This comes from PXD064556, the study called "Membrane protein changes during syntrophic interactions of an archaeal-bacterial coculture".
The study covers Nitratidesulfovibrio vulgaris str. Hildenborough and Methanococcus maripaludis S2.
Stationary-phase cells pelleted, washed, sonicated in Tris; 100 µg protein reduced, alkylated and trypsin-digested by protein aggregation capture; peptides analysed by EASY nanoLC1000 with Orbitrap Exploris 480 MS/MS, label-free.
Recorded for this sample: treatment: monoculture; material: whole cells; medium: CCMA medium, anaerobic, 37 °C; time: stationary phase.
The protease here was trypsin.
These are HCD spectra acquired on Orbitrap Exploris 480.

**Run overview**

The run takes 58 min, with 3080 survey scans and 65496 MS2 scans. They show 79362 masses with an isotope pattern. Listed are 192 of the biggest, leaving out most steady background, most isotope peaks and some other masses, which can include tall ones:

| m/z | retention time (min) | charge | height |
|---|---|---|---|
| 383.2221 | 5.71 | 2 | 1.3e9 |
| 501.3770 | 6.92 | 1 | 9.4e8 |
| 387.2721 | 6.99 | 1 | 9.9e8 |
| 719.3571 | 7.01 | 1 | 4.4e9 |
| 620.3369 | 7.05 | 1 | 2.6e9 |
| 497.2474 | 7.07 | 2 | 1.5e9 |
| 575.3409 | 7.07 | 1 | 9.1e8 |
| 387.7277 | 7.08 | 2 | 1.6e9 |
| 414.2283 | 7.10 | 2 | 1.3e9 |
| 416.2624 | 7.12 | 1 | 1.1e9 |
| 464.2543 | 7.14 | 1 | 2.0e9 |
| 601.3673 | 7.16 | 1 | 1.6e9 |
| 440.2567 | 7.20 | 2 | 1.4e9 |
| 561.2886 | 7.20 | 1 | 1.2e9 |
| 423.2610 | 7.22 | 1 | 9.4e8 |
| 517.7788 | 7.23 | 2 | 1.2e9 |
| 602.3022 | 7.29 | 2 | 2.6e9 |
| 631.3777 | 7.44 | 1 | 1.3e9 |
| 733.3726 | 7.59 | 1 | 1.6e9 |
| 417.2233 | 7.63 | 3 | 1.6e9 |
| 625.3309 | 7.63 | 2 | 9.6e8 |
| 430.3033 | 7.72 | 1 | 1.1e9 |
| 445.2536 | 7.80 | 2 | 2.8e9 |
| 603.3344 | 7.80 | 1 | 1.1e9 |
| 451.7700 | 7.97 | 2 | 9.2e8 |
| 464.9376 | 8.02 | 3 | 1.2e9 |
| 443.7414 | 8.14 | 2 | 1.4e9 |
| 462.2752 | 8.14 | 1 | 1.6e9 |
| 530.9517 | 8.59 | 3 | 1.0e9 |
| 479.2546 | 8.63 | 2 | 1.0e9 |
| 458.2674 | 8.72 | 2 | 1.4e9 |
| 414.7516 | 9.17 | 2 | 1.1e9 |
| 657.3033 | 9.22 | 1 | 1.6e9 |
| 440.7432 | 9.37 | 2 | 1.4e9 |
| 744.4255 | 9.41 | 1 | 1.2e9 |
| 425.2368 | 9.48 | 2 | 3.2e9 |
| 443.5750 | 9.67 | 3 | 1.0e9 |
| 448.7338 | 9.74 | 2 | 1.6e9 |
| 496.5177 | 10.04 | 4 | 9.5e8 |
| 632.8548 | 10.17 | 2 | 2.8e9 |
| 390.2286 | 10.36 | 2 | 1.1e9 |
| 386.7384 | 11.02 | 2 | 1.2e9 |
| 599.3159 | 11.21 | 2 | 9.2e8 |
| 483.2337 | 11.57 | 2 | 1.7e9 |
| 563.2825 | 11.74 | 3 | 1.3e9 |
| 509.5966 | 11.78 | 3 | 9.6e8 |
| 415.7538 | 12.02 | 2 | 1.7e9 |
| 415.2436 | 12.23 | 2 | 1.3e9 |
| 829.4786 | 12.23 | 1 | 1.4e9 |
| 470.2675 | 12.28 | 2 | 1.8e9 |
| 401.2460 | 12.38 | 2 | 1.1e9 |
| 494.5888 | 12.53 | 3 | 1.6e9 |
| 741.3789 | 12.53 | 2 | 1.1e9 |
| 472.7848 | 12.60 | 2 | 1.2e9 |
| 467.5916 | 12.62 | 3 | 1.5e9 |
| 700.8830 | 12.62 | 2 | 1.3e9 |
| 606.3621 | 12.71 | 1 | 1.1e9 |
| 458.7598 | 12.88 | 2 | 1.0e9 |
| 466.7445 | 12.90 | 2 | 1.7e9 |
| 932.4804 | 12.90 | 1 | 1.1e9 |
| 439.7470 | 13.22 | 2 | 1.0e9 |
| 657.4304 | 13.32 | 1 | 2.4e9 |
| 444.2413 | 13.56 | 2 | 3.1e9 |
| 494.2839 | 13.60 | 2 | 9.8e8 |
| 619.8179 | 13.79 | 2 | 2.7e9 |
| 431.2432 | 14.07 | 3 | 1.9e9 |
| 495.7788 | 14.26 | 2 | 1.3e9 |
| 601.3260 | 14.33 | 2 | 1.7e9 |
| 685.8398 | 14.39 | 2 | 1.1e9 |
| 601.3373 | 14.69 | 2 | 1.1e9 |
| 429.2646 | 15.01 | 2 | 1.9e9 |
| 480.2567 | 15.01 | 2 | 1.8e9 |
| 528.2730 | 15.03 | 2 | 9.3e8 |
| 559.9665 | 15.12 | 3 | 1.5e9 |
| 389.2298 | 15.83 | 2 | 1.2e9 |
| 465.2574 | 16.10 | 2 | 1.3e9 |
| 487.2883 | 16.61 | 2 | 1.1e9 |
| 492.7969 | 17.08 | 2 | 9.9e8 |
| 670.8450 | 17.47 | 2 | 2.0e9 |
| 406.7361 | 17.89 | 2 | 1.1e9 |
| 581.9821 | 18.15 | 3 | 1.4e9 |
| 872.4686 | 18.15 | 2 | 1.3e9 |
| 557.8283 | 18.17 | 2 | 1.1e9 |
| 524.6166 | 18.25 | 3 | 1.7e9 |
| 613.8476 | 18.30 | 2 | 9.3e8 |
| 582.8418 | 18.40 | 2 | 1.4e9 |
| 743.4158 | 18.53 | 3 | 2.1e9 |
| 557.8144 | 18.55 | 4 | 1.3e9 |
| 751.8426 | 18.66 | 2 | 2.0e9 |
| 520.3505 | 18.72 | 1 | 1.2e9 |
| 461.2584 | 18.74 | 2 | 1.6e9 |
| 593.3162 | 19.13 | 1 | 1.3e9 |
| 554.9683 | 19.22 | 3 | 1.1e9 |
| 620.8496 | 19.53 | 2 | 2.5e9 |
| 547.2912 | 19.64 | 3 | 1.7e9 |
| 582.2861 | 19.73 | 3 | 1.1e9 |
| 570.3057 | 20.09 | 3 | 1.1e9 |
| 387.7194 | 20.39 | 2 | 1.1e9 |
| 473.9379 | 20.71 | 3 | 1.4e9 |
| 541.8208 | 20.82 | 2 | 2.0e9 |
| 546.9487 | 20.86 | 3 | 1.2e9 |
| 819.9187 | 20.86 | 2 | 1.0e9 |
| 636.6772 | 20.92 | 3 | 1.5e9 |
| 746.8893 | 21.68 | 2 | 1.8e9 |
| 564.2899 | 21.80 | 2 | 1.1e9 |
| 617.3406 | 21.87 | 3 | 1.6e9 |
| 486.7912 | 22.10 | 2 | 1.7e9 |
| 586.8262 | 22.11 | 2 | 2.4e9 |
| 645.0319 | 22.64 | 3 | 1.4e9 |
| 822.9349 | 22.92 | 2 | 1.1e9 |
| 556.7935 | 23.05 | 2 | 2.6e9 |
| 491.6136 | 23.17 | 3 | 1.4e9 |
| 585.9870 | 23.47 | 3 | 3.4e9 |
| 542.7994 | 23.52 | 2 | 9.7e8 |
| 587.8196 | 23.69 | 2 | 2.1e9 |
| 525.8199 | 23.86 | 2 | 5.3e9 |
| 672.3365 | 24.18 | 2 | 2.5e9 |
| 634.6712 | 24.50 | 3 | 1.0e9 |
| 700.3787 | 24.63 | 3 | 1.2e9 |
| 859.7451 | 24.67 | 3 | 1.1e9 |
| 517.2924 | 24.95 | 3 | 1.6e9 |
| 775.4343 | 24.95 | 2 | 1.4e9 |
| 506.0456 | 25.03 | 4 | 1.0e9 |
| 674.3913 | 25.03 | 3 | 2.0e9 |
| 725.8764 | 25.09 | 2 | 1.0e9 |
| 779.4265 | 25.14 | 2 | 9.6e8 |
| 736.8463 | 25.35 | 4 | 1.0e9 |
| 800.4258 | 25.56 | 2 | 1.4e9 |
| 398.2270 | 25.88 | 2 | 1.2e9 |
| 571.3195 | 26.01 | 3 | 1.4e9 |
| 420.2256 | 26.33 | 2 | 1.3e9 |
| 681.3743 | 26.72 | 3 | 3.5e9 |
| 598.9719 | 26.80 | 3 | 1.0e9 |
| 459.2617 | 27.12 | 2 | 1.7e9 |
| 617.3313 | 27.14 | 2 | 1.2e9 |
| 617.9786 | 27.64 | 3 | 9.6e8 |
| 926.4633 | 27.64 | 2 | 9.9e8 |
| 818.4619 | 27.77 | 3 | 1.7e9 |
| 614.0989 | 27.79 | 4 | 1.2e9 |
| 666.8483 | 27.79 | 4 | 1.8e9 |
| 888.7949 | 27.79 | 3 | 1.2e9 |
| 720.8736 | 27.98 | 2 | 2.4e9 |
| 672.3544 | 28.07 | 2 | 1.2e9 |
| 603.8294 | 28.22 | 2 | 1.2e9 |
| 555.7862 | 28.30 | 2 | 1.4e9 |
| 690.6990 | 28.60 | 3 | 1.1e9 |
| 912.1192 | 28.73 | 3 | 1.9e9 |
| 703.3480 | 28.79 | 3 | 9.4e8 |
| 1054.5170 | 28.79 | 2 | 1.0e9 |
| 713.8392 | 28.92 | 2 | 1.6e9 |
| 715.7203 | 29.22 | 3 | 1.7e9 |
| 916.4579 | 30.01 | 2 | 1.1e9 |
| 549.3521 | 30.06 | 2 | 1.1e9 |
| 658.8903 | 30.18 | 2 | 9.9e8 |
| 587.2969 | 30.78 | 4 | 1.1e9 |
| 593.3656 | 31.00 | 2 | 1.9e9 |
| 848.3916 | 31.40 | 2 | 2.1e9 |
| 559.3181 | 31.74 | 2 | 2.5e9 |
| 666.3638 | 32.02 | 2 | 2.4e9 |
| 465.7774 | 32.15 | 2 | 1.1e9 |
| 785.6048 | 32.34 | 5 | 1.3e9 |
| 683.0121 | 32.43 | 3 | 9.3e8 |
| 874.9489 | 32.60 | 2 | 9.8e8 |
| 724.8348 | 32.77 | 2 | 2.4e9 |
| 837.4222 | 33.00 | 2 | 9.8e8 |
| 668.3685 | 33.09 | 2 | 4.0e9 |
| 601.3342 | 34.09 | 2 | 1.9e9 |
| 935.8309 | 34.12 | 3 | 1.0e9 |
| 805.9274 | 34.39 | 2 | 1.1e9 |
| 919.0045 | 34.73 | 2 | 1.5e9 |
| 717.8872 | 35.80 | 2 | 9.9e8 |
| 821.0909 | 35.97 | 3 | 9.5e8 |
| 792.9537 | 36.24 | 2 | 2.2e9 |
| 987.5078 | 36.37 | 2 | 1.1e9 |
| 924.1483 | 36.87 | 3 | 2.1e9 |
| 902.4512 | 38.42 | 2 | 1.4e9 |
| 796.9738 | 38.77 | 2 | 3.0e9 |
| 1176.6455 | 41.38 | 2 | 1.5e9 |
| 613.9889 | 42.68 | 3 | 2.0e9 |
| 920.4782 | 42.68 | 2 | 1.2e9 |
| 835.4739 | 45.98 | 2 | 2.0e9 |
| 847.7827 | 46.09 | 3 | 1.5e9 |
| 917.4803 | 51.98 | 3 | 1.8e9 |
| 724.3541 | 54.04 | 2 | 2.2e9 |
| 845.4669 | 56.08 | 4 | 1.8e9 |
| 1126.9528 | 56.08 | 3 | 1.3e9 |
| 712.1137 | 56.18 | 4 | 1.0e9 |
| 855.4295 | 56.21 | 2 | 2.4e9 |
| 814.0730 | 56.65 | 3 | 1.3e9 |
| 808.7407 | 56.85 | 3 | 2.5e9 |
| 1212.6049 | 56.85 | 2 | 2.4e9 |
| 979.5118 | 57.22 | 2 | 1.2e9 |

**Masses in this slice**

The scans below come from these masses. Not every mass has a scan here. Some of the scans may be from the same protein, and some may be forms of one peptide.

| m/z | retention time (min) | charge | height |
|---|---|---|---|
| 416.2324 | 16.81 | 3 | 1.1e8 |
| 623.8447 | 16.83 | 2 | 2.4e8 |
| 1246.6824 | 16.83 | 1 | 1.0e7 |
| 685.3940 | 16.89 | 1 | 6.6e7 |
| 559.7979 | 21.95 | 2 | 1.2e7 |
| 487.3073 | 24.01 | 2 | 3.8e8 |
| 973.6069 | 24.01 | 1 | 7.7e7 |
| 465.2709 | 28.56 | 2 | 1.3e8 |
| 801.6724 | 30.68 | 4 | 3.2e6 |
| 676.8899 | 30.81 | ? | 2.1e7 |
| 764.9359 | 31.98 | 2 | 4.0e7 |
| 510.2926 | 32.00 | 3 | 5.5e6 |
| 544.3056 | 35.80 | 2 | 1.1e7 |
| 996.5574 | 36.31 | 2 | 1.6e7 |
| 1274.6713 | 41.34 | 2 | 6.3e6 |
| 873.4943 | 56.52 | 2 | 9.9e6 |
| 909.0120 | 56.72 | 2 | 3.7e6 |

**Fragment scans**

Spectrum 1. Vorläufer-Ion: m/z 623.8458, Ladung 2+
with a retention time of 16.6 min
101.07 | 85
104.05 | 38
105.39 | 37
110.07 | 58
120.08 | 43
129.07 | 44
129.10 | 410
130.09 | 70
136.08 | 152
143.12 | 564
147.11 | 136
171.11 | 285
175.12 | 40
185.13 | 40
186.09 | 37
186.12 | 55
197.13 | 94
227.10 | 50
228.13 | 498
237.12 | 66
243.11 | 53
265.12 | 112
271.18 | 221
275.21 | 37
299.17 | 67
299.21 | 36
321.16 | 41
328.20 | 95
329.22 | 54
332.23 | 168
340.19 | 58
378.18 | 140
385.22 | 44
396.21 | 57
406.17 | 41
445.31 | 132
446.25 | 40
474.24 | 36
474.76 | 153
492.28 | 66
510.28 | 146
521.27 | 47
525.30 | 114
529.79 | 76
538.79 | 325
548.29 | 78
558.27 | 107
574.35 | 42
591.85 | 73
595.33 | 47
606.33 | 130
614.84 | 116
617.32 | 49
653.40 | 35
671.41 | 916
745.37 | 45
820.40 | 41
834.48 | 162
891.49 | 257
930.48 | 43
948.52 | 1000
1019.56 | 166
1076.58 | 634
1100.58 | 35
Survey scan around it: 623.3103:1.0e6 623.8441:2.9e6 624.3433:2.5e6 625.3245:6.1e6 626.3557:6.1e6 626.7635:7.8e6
Peptide candidates:
1) GLGAGGYPEIGKK (secure)
Matched peaks: {"int GA-CO": 101.07, "int GA": 129.07, "y1-H2O": 129.10, "y1-NH3": 130.09, "imm. Y": 136.08, "a2": 143.12, "y1": 147.11, "b2": 171.11, "int GAG": 186.09, "int GK": 186.12, "int PE": 227.10, "b3": 228.13, "int GAGG": 243.11, "a4": 271.18, "y2": 275.21, "b4": 299.17, "int IGK": 299.21, "y3": 332.23, "int PEI": 340.19, "y4": 445.31, "y8 2+": 446.25, "y9 2+": 474.76, "y10 2+": 510.28, "int PEIGK": 525.30, "y11-H2O 2+": 529.79, "y11 2+": 538.79, "b7-H2O": 558.27, "y12 2+": 595.33, "parent-H2O 2+": 614.84, "y6-H2O": 653.40, "y6": 671.41, "y7": 834.48, "y8": 891.49, "y9": 948.52, "y10": 1019.56, "y11": 1076.58, "b12": 1100.58}

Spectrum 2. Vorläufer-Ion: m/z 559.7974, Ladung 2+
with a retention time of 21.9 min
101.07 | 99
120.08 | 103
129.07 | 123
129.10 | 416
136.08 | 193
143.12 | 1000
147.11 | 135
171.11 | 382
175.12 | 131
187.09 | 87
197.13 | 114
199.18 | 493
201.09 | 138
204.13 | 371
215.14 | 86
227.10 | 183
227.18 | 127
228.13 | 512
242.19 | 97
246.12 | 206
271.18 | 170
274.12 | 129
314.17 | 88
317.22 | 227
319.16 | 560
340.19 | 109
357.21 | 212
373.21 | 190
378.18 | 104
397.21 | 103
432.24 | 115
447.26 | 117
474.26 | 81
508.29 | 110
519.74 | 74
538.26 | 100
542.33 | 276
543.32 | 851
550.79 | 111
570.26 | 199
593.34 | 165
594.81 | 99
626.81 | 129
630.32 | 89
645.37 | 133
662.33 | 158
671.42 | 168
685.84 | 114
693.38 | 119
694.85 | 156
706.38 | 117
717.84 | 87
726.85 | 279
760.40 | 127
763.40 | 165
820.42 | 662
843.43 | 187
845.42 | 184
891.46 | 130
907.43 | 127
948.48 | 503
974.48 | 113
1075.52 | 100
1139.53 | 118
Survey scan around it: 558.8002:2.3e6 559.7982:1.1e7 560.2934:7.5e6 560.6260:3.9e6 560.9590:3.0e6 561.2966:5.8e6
Relative to scan 1, the neutral mass is about 128.10 Da lighter. Shared peaks include scan 1's b2, b3 and y1. Shifted by that mass: scan 1's y3 to 204.13 (y2 here), y4 to 317.22 (y3 here), y6 to 543.32 (y5 here), y7 to 706.38 (y6 here), y8 to 763.40 (y7 here).
Peptide candidates:
1) GLGAGGYPEIGK (secure)
Matched peaks: {"int GA-CO": 101.07, "int GA": 129.07, "y1-H2O": 129.10, "imm. Y": 136.08, "a2": 143.12, "y1": 147.11, "b2": 171.11, "y2": 204.13, "int PE": 227.10, "b3": 228.13, "y3": 317.22, "int PEI": 340.19, "int PEIG": 397.21, "y5": 543.32, "parent-H2O 2+": 550.79, "y6": 706.38, "y7": 763.40, "y8": 820.42, "y9": 891.46, "y10": 948.48}

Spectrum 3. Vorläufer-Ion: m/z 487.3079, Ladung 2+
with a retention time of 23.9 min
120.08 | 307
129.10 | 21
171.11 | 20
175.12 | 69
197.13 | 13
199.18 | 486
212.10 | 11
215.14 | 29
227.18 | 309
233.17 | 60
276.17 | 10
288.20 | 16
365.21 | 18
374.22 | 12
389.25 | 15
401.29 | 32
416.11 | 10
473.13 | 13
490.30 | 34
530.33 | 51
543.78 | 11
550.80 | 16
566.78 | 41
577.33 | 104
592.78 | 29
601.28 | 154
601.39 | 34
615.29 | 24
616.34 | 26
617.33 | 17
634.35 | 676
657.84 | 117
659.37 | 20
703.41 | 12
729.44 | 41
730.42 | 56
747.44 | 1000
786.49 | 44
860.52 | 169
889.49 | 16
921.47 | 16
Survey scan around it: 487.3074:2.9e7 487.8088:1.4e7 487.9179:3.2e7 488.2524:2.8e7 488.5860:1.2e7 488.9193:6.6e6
Peptide candidates:
1) ILIGSTLTR (secure)
Matched peaks: {"int IG": 171.11, "y1": 175.12, "int TL-H2O": 197.13, "a2": 199.18, "int TL": 215.14, "b2": 227.18, "y2": 276.17, "y7-H2O 2+": 365.21, "y7 2+": 374.22, "y3": 389.25, "y4": 490.30, "y5": 577.33, "y6-H2O": 616.34, "y6-NH3": 617.33, "y6": 634.35, "y7-NH3": 730.42, "y7": 747.44, "y8": 860.52}

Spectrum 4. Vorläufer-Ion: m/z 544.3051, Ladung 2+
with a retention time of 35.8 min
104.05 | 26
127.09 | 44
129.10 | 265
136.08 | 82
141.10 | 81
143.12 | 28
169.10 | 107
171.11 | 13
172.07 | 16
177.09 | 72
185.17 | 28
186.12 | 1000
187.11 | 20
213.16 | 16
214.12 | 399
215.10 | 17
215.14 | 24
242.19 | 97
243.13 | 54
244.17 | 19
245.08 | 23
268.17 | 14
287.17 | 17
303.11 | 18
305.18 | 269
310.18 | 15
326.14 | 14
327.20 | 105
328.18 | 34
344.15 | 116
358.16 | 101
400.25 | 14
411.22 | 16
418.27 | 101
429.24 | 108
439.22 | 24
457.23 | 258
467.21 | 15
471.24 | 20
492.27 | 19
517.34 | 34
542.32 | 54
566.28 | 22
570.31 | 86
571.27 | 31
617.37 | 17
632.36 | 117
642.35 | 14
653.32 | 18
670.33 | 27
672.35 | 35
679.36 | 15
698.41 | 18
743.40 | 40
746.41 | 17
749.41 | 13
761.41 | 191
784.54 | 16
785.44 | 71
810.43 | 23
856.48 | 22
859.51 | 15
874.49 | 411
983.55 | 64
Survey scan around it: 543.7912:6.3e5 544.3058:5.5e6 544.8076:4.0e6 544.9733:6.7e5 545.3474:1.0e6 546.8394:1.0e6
Peptide candidates:
1) NVLEDVIKSA (secure)
Matched peaks: {"y2": 177.09, "int VL-CO": 185.17, "a2": 186.12, "int DV-CO": 187.11, "int VL": 213.16, "b2": 214.12, "int DV": 215.10, "int IK": 242.19, "int LE": 243.13, "int ED": 245.08, "y3-H2O": 287.17, "y3": 305.18, "b3-NH3": 310.18, "int EDV-H2O": 326.14, "b3": 327.20, "int DVI": 328.18, "int EDV": 344.15, "int LED": 358.16, "y4-H2O": 400.25, "y4": 418.27, "y8-NH3 2+": 429.24, "b4-NH3": 439.22, "int VLED": 457.23, "y5": 517.34, "y6": 632.36, "b6-NH3": 653.32, "y7-H2O": 743.40, "y7": 761.41, "y8-H2O": 856.48, "y8": 874.49}

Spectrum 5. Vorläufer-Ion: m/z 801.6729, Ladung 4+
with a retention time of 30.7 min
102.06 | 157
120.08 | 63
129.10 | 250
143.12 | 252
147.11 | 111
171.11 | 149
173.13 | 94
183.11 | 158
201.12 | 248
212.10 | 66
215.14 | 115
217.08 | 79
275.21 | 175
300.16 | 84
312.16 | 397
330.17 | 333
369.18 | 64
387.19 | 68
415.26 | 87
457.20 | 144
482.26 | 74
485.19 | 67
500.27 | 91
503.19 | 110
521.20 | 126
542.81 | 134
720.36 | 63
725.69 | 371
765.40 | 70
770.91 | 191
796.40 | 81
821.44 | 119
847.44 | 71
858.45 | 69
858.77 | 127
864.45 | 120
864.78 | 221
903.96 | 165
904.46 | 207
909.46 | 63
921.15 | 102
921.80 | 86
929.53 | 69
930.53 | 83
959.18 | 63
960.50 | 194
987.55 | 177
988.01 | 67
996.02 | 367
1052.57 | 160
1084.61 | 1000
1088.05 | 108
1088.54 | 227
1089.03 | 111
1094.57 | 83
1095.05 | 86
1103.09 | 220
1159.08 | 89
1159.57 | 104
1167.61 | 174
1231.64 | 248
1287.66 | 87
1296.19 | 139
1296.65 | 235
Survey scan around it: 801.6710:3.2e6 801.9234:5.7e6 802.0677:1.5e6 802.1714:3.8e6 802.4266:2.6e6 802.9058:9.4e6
Peptide candidates:
1) LSEIGIEGAETIAINTDKQHLEH(+15.99)INADKK (outside chance)
2) LSEIGIEGAETIAINTDKQH(+15.99)LEHINADKK (outside chance)
The fragments leave the site open.
Matched peaks under the best match: {"imm. E": 102.06, "y1-H2O": 129.10, "y1": 147.11, "a2": 173.13, "b2-H2O": 183.11, "b2": 201.12, "y2": 275.21, "int EIG": 300.16, "b3-H2O": 312.16, "b3": 330.17, "b5-H2O": 482.26, "b5": 500.27, "y22 3+": 821.44, "y23 3+": 864.45, "y23 3+ iso1": 864.78, "y15 2+": 903.96, "y15 2+ iso1": 904.46, "y25 3+": 921.15, "y16 2+": 960.50, "y17 2+": 996.02, "y18 2+": 1052.57, "y19-NH3 2+": 1094.57, "y19 2+": 1103.09, "y20-NH3 2+": 1159.08, "y20 2+": 1167.61, "y22 2+": 1231.64, "y23-NH3 2+": 1287.66}

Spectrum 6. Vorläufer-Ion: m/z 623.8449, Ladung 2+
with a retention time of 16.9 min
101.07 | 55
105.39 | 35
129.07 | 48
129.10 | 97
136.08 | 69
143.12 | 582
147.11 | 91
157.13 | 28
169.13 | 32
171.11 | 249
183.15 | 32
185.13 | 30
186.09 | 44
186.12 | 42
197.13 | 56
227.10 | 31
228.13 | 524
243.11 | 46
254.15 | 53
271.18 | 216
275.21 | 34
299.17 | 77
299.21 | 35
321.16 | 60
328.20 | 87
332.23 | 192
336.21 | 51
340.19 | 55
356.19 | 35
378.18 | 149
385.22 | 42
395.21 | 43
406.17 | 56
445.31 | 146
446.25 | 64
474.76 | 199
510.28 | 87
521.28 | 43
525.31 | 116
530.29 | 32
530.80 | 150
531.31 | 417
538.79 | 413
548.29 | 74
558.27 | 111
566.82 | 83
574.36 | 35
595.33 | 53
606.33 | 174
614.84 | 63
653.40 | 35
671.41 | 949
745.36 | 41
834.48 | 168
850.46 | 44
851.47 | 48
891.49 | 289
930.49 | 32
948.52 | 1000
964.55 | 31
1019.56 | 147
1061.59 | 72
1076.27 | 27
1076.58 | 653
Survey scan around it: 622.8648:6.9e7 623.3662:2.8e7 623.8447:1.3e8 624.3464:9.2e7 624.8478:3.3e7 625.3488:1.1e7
The same precursor as scan 1 and at about the same time. The peaks in common include that scan's y8 2+, y9, y9 2+, y10, y10 2+, y11, y11 2+ and y12 2+.
Peptide candidates:
1) GLGAGGYPEIGKK (secure)
Matched peaks: {"int GA-CO": 101.07, "int GA": 129.07, "y1-H2O": 129.10, "imm. Y": 136.08, "a2": 143.12, "y1": 147.11, "b2": 171.11, "int GAG": 186.09, "int GK": 186.12, "int PE": 227.10, "b3": 228.13, "int GAGG": 243.11, "a4": 271.18, "y2": 275.21, "b4": 299.17, "int IGK": 299.21, "a5": 328.20, "y3": 332.23, "y6 2+": 336.21, "int PEI": 340.19, "b5": 356.19, "b6-H2O": 395.21, "y4": 445.31, "y8 2+": 446.25, "y9 2+": 474.76, "y10 2+": 510.28, "int PEIGK": 525.31, "y11 2+": 538.79, "b7-H2O": 558.27, "y5": 574.36, "y12 2+": 595.33, "parent-H2O 2+": 614.84, "y6-H2O": 653.40, "y6": 671.41, "y7": 834.48, "y8": 891.49, "y9": 948.52, "y10": 1019.56, "y11": 1076.58}

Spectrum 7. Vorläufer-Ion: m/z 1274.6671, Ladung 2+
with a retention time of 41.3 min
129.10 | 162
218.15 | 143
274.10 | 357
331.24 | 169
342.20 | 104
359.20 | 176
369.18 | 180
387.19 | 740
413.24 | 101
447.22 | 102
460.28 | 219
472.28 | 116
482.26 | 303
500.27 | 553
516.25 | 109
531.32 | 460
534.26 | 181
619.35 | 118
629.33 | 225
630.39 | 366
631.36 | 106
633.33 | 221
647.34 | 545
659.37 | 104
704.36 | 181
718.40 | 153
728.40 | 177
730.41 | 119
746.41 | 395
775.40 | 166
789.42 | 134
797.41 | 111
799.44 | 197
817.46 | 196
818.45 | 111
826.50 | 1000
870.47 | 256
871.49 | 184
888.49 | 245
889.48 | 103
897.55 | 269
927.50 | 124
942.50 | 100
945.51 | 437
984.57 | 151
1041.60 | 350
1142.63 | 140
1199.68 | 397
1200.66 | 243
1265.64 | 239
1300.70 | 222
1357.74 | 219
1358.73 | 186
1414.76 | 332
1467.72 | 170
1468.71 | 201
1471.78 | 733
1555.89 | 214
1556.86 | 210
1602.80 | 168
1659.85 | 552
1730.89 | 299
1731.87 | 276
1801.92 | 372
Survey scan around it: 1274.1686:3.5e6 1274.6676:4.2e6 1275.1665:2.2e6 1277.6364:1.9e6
Peptide candidates:
1) SADLIFVAAGMGGGTGTGSAPVVAEIAK with an M+1 precursor (secure)
Matched peaks: {"y1-H2O": 129.10, "y2": 218.15, "b3": 274.10, "y3": 331.24, "int DLI": 342.20, "a4": 359.20, "b4-H2O": 369.18, "b4": 387.19, "int ADLI": 413.24, "y4": 460.28, "a5": 472.28, "b5-H2O": 482.26, "b5": 500.27, "y5": 531.32, "a6": 619.35, "b6-H2O": 629.33, "y6": 630.39, "b6": 647.34, "b7-H2O": 728.40, "b7": 746.41, "b8-H2O": 799.44, "b8": 817.46, "y8": 826.50, "b9-H2O": 870.47, "b9": 888.49, "y9": 897.55, "b10-H2O": 927.50, "y22-NH3 2+": 942.50, "b10": 945.51, "y10": 984.57, "y11": 1041.60, "y12": 1142.63, "y13": 1199.68, "parent-NH3 2+": 1265.64, "y14": 1300.70, "y15": 1357.74, "y16": 1414.76, "y17": 1471.78, "y18": 1602.80, "y19": 1659.85, "y20": 1730.89, "y21": 1801.92}

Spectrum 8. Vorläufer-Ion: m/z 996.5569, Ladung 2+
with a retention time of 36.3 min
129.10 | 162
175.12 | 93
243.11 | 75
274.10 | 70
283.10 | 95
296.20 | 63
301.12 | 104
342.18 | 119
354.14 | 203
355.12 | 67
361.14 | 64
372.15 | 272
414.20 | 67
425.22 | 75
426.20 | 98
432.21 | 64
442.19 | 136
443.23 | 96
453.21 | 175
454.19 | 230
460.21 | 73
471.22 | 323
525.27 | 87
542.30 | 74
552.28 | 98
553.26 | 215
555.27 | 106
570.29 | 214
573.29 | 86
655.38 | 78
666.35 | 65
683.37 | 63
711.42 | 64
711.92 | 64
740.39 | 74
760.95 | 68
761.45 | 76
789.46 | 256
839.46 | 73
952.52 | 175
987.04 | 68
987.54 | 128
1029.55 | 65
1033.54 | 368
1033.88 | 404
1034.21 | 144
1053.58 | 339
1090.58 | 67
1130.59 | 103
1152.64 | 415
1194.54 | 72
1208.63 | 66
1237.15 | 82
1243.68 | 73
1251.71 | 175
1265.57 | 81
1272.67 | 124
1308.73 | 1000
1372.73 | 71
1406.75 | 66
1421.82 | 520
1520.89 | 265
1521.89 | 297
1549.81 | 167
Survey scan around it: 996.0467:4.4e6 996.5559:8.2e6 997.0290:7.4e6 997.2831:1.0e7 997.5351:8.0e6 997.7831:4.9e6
Peptide candidates:
1) ENGAVVIGVVTYPFKIER with an M+1 precursor (secure)
Matched peaks: {"y1": 175.12, "int NGA": 243.11, "b3-H2O": 283.10, "b3": 301.12, "int NGAV": 342.18, "b4-H2O": 354.14, "b4-NH3": 355.12, "b4": 372.15, "a5": 443.23, "b5-H2O": 453.21, "b5-NH3": 454.19, "b5": 471.22, "a6": 542.30, "b6-H2O": 552.28, "b6-NH3": 553.26, "b6": 570.29, "a7": 655.38, "b7-NH3": 666.35, "b7": 683.37, "y12 2+": 711.42, "y12 2+ iso1": 711.92, "b8": 740.39, "y13 2+": 760.95, "y13 2+ iso1": 761.45, "y6": 789.46, "b9": 839.46, "y7": 952.52, "parent-NH3 2+": 987.54, "y8": 1053.58, "y9": 1152.64, "y10": 1251.71, "y11": 1308.73, "y12": 1421.82, "y13": 1520.89, "y13 iso1": 1521.89}

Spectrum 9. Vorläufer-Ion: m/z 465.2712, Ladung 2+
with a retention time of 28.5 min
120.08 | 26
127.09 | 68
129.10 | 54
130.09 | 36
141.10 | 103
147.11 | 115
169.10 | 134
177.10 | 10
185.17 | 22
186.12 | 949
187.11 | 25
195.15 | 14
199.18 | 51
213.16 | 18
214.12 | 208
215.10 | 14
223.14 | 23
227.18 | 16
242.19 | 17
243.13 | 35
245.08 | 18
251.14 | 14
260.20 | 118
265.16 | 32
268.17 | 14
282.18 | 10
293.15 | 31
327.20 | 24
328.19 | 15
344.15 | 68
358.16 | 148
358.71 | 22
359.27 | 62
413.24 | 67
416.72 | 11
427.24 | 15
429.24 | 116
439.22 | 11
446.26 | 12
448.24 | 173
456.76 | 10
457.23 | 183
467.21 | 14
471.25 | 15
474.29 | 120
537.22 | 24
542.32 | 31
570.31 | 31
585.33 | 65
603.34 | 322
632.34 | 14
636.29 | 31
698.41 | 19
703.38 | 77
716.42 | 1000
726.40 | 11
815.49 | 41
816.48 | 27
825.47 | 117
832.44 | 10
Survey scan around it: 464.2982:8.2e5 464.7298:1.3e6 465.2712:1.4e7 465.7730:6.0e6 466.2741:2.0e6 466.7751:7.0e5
Against scan 4, this peptide measures about 158.07 Da lighter. Shared peaks include that scan's b2 and b3. Moved by the same mass: scan 4's y3 to 147.11 (y1 here), y4 to 260.20 (y2 here), y5 to 359.27 (y3 here), y6 to 474.29 (y4 here), y7 to 603.34 (y5 here).
Peptide candidates:
1) NVLEDVIK (secure)
Matched peaks: {"y1-H2O": 129.10, "y1-NH3": 130.09, "y1": 147.11, "int VL-CO": 185.17, "a2": 186.12, "int DV-CO": 187.11, "int VL": 213.16, "b2": 214.12, "int DV": 215.10, "y2-H2O": 242.19, "int LE": 243.13, "int ED": 245.08, "y2": 260.20, "b3": 327.20, "int DVI": 328.19, "int EDV": 344.15, "int LED": 358.16, "y6 2+": 358.71, "y3": 359.27, "b4-NH3": 439.22, "parent-NH3 2+": 456.76, "int VLED": 457.23, "y4": 474.29, "y5-H2O": 585.33, "y5": 603.34, "y6-H2O": 698.41, "y6": 716.42, "y7": 815.49}

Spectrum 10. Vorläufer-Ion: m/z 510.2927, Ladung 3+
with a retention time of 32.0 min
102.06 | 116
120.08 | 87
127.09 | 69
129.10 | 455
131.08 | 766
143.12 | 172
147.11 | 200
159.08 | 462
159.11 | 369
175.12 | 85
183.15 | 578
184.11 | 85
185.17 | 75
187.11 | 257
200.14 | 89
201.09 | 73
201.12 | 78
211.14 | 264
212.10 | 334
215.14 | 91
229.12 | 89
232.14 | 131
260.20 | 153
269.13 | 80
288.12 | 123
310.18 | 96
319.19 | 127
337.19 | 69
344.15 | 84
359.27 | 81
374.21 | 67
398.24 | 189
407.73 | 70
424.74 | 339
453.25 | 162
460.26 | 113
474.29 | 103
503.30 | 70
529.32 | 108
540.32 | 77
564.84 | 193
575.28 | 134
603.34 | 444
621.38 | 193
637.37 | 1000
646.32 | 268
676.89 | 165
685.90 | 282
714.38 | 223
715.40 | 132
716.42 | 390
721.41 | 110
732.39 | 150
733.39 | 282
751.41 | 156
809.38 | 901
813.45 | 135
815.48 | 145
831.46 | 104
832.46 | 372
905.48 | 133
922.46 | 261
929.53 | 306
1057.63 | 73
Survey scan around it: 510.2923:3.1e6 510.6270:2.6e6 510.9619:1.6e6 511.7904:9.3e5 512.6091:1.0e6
Compared with scan 9, the neutral mass is about 599.33 Da heavier. The peaks in common include that scan's y1, y2, y3, y4, y5, y6 and y7. Moved by the same mass: scan 9's b2 to 813.45 (b8 here).
Peptide candidates:
1) SAELAKNVLEDVIK (secure)
Matched peaks: {"imm. E": 102.06, "y1-H2O": 129.10, "a2": 131.08, "y1": 147.11, "b2": 159.08, "y2": 260.20, "b3": 288.12, "int EDV": 344.15, "y3": 359.27, "y4": 474.29, "y9 2+": 529.32, "y10 2+": 564.84, "y5": 603.34, "y11 2+": 621.38, "y12-H2O 2+": 676.89, "y12 2+": 685.90, "b7": 714.38, "y6": 716.42, "y13 2+": 721.41, "b8": 813.45, "y7": 815.48, "y8": 929.53, "y9": 1057.63}

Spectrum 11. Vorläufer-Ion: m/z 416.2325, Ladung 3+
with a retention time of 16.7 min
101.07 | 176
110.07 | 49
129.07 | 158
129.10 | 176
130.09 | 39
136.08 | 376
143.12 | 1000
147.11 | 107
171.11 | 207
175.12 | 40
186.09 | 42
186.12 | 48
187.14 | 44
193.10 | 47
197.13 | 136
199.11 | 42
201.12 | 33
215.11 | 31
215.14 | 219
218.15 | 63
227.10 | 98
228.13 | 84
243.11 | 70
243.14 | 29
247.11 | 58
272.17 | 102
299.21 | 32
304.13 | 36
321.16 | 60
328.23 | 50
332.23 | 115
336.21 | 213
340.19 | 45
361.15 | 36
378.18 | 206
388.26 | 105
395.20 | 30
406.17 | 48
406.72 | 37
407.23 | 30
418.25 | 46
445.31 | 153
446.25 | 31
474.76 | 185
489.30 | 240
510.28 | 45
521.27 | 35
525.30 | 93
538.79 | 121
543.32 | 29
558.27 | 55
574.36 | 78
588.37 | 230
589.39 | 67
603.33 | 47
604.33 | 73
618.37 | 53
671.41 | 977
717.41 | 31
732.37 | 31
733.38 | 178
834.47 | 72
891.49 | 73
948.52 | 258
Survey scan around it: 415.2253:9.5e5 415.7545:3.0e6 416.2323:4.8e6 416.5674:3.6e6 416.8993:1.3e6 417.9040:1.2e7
The same neutral mass as scan 6, at another charge and at about the same time. The peaks in common include scan 6's y6 2+, y7, y8, y8 2+, y9, y9 2+, y10 2+ and y11 2+.
Peptide candidates:
1) GLGAGGYPEIGKK (secure)
Matched peaks: {"int GA-CO": 101.07, "int GA": 129.07, "y1-H2O": 129.10, "y1-NH3": 130.09, "imm. Y": 136.08, "a2": 143.12, "y1": 147.11, "b2": 171.11, "int GAG": 186.09, "int GK": 186.12, "int PE-CO": 199.11, "int EI-CO": 215.14, "int PE": 227.10, "b3": 228.13, "int GAGG": 243.11, "int EI": 243.14, "int IGK": 299.21, "y3": 332.23, "y6 2+": 336.21, "int PEI": 340.19, "b6-H2O": 395.20, "y4": 445.31, "y8 2+": 446.25, "y9 2+": 474.76, "y10 2+": 510.28, "int PEIGK": 525.30, "y11 2+": 538.79, "b7-H2O": 558.27, "y5": 574.36, "y6": 671.41, "y7": 834.47, "y8": 891.49, "y9": 948.52}

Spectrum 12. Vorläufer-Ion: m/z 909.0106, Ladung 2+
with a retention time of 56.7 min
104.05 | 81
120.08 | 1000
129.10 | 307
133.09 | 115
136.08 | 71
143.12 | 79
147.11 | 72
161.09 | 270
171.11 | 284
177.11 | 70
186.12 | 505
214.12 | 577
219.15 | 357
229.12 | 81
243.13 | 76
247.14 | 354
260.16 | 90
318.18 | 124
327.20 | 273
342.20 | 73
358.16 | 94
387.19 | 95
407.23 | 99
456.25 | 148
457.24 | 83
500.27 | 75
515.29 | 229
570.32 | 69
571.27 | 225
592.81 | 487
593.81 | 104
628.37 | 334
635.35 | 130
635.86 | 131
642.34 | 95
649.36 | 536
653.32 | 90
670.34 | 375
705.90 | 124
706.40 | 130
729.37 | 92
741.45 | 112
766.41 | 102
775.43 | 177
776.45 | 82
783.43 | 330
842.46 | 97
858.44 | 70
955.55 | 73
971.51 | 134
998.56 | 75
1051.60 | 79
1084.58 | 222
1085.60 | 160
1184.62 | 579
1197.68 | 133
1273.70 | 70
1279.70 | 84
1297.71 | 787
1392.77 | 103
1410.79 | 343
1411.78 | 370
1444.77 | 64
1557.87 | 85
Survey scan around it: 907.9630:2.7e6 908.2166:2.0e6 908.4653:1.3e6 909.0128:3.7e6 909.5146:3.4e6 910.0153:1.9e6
Peptide candidates:
1) NVLEDVIKSADLIFVAA (secure)
Matched peaks: {"imm. F": 120.08, "int VA-CO": 143.12, "y2": 161.09, "int VA": 171.11, "a2": 186.12, "b2": 214.12, "int FV-CO": 219.15, "int DL": 229.12, "int LE": 243.13, "int FV": 247.14, "y3": 260.16, "int FVA": 318.18, "b3": 327.20, "int VLE": 342.20, "int LED": 358.16, "int SADL": 387.19, "y4": 407.23, "b4": 456.25, "b5": 571.27, "b11 2+": 592.81, "b12 2+": 649.36, "b6-NH3": 653.32, "b6": 670.34, "b13 2+": 705.90, "b13 2+ iso1": 706.40, "b7-NH3": 766.41, "b7": 783.43, "b9": 998.56, "b11": 1184.62, "b12-H2O": 1279.70, "b12": 1297.71, "b13-H2O": 1392.77, "b13": 1410.79, "b14": 1557.87}

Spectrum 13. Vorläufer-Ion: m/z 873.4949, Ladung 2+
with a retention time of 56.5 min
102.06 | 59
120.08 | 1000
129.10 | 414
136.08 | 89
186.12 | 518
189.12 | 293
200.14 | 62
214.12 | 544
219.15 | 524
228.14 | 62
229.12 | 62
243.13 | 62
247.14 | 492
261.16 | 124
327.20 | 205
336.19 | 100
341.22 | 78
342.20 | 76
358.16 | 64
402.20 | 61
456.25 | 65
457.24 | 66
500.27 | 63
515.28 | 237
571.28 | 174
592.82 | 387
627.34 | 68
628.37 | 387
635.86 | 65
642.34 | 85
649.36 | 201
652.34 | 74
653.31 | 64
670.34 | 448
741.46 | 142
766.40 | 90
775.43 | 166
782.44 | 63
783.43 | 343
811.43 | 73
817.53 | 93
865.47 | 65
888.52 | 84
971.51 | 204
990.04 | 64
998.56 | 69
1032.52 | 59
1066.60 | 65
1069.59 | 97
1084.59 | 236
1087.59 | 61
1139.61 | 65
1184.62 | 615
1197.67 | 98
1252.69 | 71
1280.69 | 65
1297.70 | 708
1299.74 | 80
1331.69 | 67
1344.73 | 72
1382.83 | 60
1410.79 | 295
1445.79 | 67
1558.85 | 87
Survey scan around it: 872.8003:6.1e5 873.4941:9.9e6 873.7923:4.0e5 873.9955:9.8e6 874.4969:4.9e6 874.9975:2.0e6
Relative to scan 12, the neutral mass is about 71.03 Da lighter. Shared peaks include that scan's b6, b7, b9, b11, b11 2+, b12, b12 2+ and b13. Moved by the same mass: that scan's y3 to 189.12 (y2 here), y4 to 336.19 (y3 here).
Peptide candidates:
1) NVLEDVIKSADLIFVA (secure)
Matched peaks: {"imm. E": 102.06, "imm. F": 120.08, "a2": 186.12, "y2": 189.12, "b2": 214.12, "int FV-CO": 219.15, "int DL": 229.12, "int LE": 243.13, "int FV": 247.14, "int IF": 261.16, "b3": 327.20, "y3": 336.19, "int VLE": 342.20, "int LED": 358.16, "int KSAD": 402.20, "b4": 456.25, "b5": 571.28, "b11 2+": 592.82, "a6": 642.34, "b12 2+": 649.36, "b6-H2O": 652.34, "b6-NH3": 653.31, "b6": 670.34, "b7-NH3": 766.40, "b7": 783.43, "b9": 998.56, "b10": 1069.59, "b11": 1184.62, "b12-NH3": 1280.69, "b12": 1297.70, "b13": 1410.79}

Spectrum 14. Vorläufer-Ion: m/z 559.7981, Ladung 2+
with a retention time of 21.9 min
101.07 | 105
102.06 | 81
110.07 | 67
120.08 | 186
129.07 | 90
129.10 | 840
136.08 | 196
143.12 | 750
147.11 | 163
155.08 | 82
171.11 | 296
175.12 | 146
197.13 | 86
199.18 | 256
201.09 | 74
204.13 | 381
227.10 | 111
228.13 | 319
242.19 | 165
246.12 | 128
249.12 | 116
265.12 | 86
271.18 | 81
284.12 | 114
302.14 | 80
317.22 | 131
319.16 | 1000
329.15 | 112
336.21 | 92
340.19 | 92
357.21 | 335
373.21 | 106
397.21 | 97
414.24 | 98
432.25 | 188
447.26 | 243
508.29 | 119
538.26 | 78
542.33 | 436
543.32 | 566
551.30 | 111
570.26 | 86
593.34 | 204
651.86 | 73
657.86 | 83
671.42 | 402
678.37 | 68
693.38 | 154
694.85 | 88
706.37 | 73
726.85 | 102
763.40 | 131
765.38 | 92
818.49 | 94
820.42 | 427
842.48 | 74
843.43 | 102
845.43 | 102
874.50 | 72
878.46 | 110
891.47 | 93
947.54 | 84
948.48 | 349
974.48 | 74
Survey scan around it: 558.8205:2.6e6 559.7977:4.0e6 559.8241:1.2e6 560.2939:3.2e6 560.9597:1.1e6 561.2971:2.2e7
The same precursor as scan 2 and at about the same time. Shared peaks include scan 2's y2, y3, y5, y6, y7, y8, y9 and y10.
Peptide candidates:
1) GLGAGGYPEIGK (secure)
Matched peaks: {"imm. E": 102.06, "y1-H2O": 129.10, "imm. Y": 136.08, "a2": 143.12, "y1": 147.11, "b2": 171.11, "y2": 204.13, "b3": 228.13, "y3": 317.22, "int PEI": 340.19, "int PEIG": 397.21, "y5": 543.32, "y6": 706.37, "y7": 763.40, "y8": 820.42, "y9": 891.47, "y10": 948.48}

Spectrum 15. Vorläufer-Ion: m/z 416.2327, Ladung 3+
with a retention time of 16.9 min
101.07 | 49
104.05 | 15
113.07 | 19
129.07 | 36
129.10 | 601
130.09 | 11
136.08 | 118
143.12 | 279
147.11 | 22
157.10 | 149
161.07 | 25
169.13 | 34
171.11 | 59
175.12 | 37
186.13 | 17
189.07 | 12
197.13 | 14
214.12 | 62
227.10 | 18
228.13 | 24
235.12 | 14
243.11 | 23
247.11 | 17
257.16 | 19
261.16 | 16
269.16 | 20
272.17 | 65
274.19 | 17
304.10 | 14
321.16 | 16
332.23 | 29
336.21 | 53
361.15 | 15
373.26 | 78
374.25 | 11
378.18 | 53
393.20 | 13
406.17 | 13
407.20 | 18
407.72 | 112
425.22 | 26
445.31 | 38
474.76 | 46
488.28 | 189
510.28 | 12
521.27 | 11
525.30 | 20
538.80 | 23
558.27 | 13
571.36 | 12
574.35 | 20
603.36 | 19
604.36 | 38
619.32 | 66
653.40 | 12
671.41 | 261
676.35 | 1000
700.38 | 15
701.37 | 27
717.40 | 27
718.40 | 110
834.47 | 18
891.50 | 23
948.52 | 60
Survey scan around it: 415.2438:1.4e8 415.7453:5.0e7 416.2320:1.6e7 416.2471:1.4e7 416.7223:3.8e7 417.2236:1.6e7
Same precursor as scan 11 and at about the same time. The peaks in common include scan 11's y6, y6 2+, y7, y8, y9, y9 2+, y10 2+ and y11 2+.
Peptide candidates:
1) GLGAGGYPEIGKK (secure)
Matched peaks: {"y1-H2O": 129.10, "y1-NH3": 130.09, "imm. Y": 136.08, "a2": 143.12, "y1": 147.11, "b2": 171.11, "b3": 228.13, "int GAGG": 243.11, "y3": 332.23, "y6 2+": 336.21, "y4": 445.31, "y9 2+": 474.76, "y10 2+": 510.28, "int PEIGK": 525.30, "y11 2+": 538.80, "b7-H2O": 558.27, "y5": 574.35, "y6-H2O": 653.40, "y6": 671.41, "y7": 834.47, "y8": 891.50, "y9": 948.52}

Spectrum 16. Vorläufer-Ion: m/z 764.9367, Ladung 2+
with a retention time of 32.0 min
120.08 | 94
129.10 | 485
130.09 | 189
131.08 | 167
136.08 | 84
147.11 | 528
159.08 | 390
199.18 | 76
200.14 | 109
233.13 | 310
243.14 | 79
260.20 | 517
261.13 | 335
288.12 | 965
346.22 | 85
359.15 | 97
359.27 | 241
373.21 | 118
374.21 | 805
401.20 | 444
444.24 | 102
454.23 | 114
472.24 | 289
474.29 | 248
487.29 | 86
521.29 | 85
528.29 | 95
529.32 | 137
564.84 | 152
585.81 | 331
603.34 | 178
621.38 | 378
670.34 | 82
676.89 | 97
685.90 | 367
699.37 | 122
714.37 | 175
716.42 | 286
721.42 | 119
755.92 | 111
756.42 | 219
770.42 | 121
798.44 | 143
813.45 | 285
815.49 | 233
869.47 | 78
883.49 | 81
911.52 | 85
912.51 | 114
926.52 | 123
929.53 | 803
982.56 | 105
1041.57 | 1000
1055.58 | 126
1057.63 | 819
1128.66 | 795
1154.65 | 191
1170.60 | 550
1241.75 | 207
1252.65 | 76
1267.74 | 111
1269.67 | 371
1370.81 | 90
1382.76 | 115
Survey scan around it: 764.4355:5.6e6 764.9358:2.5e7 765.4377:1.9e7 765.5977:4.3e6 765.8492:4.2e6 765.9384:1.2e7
Same neutral mass as scan 10, at another charge and at about the same time. Recurring here: scan 10's y7, y8, y9, y9 2+, y10 2+, y11 2+, y12 2+ and y13 2+.
Peptide candidates:
1) SAELAKNVLEDVIK (secure)
Matched peaks: {"y1-H2O": 129.10, "y1-NH3": 130.09, "a2": 131.08, "y1": 147.11, "b2": 159.08, "int AK": 200.14, "int EL": 243.14, "y2": 260.20, "b3": 288.12, "y3": 359.27, "a4": 373.21, "b4": 401.20, "a5": 444.24, "b5-H2O": 454.23, "b5": 472.24, "y4": 474.29, "b10 2+": 528.29, "y9 2+": 529.32, "y10 2+": 564.84, "b11 2+": 585.81, "y5": 603.34, "y11 2+": 621.38, "y12-H2O 2+": 676.89, "y12 2+": 685.90, "b7": 714.37, "y6": 716.42, "y13 2+": 721.42, "parent-H2O 2+": 755.92, "parent-NH3 2+": 756.42, "b8": 813.45, "y7": 815.49, "y8-H2O": 911.52, "y8-NH3": 912.51, "b9": 926.52, "y8": 929.53, "b10": 1055.58, "y9": 1057.63, "y10": 1128.66, "b11": 1170.60, "y11": 1241.75, "b12-NH3": 1252.65, "b12": 1269.67, "b13": 1382.76}

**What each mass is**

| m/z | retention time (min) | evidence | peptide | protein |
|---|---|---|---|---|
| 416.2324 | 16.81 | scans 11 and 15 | GLGAGGYPEIGKK | ftsz2 |
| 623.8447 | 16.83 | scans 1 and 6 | GLGAGGYPEIGKK | ftsz2 |
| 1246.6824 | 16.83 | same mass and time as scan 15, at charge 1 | GLGAGGYPEIGKK | ftsz2 |
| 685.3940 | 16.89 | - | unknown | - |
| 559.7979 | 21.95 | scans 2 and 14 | GLGAGGYPEIGK | ftsz2 |
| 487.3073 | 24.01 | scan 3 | ILIGSTLTR | ftsz2 |
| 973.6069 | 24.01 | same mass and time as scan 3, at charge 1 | ILIGSTLTR | ftsz2 |
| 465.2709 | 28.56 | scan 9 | NVLEDVIK | ftsz2 |
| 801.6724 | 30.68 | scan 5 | LSEIGIEGAETIAINTDKQHLEH(+15.99)INADKK (only a guess) | ftsz2, if the peptide is right |
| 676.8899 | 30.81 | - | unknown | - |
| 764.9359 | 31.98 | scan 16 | SAELAKNVLEDVIK | ftsz2 |
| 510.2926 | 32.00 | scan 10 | SAELAKNVLEDVIK | ftsz2 |
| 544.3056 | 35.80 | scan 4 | NVLEDVIKSA | ftsz2 |
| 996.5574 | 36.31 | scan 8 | ENGAVVIGVVTYPFKIER with an M+1 precursor | ftsz2 |
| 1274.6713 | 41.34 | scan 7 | SADLIFVAAGMGGGTGTGSAPVVAEIAK with an M+1 precursor | ftsz2 |
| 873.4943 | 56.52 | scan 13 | NVLEDVIKSADLIFVA | ftsz2 |
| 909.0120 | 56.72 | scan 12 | NVLEDVIKSADLIFVAA | ftsz2 |

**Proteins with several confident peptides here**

- Scans 1, 2, 3, 4, 6, 7, 8, 9, 10, 11, 12, 13, 14, 15 and 16: 10 peptides of Cell division protein FtsZ (ftsz2, Q6LX52). These scans cover residues 75-156 of its 365 residues. Scan 5 may belong here too.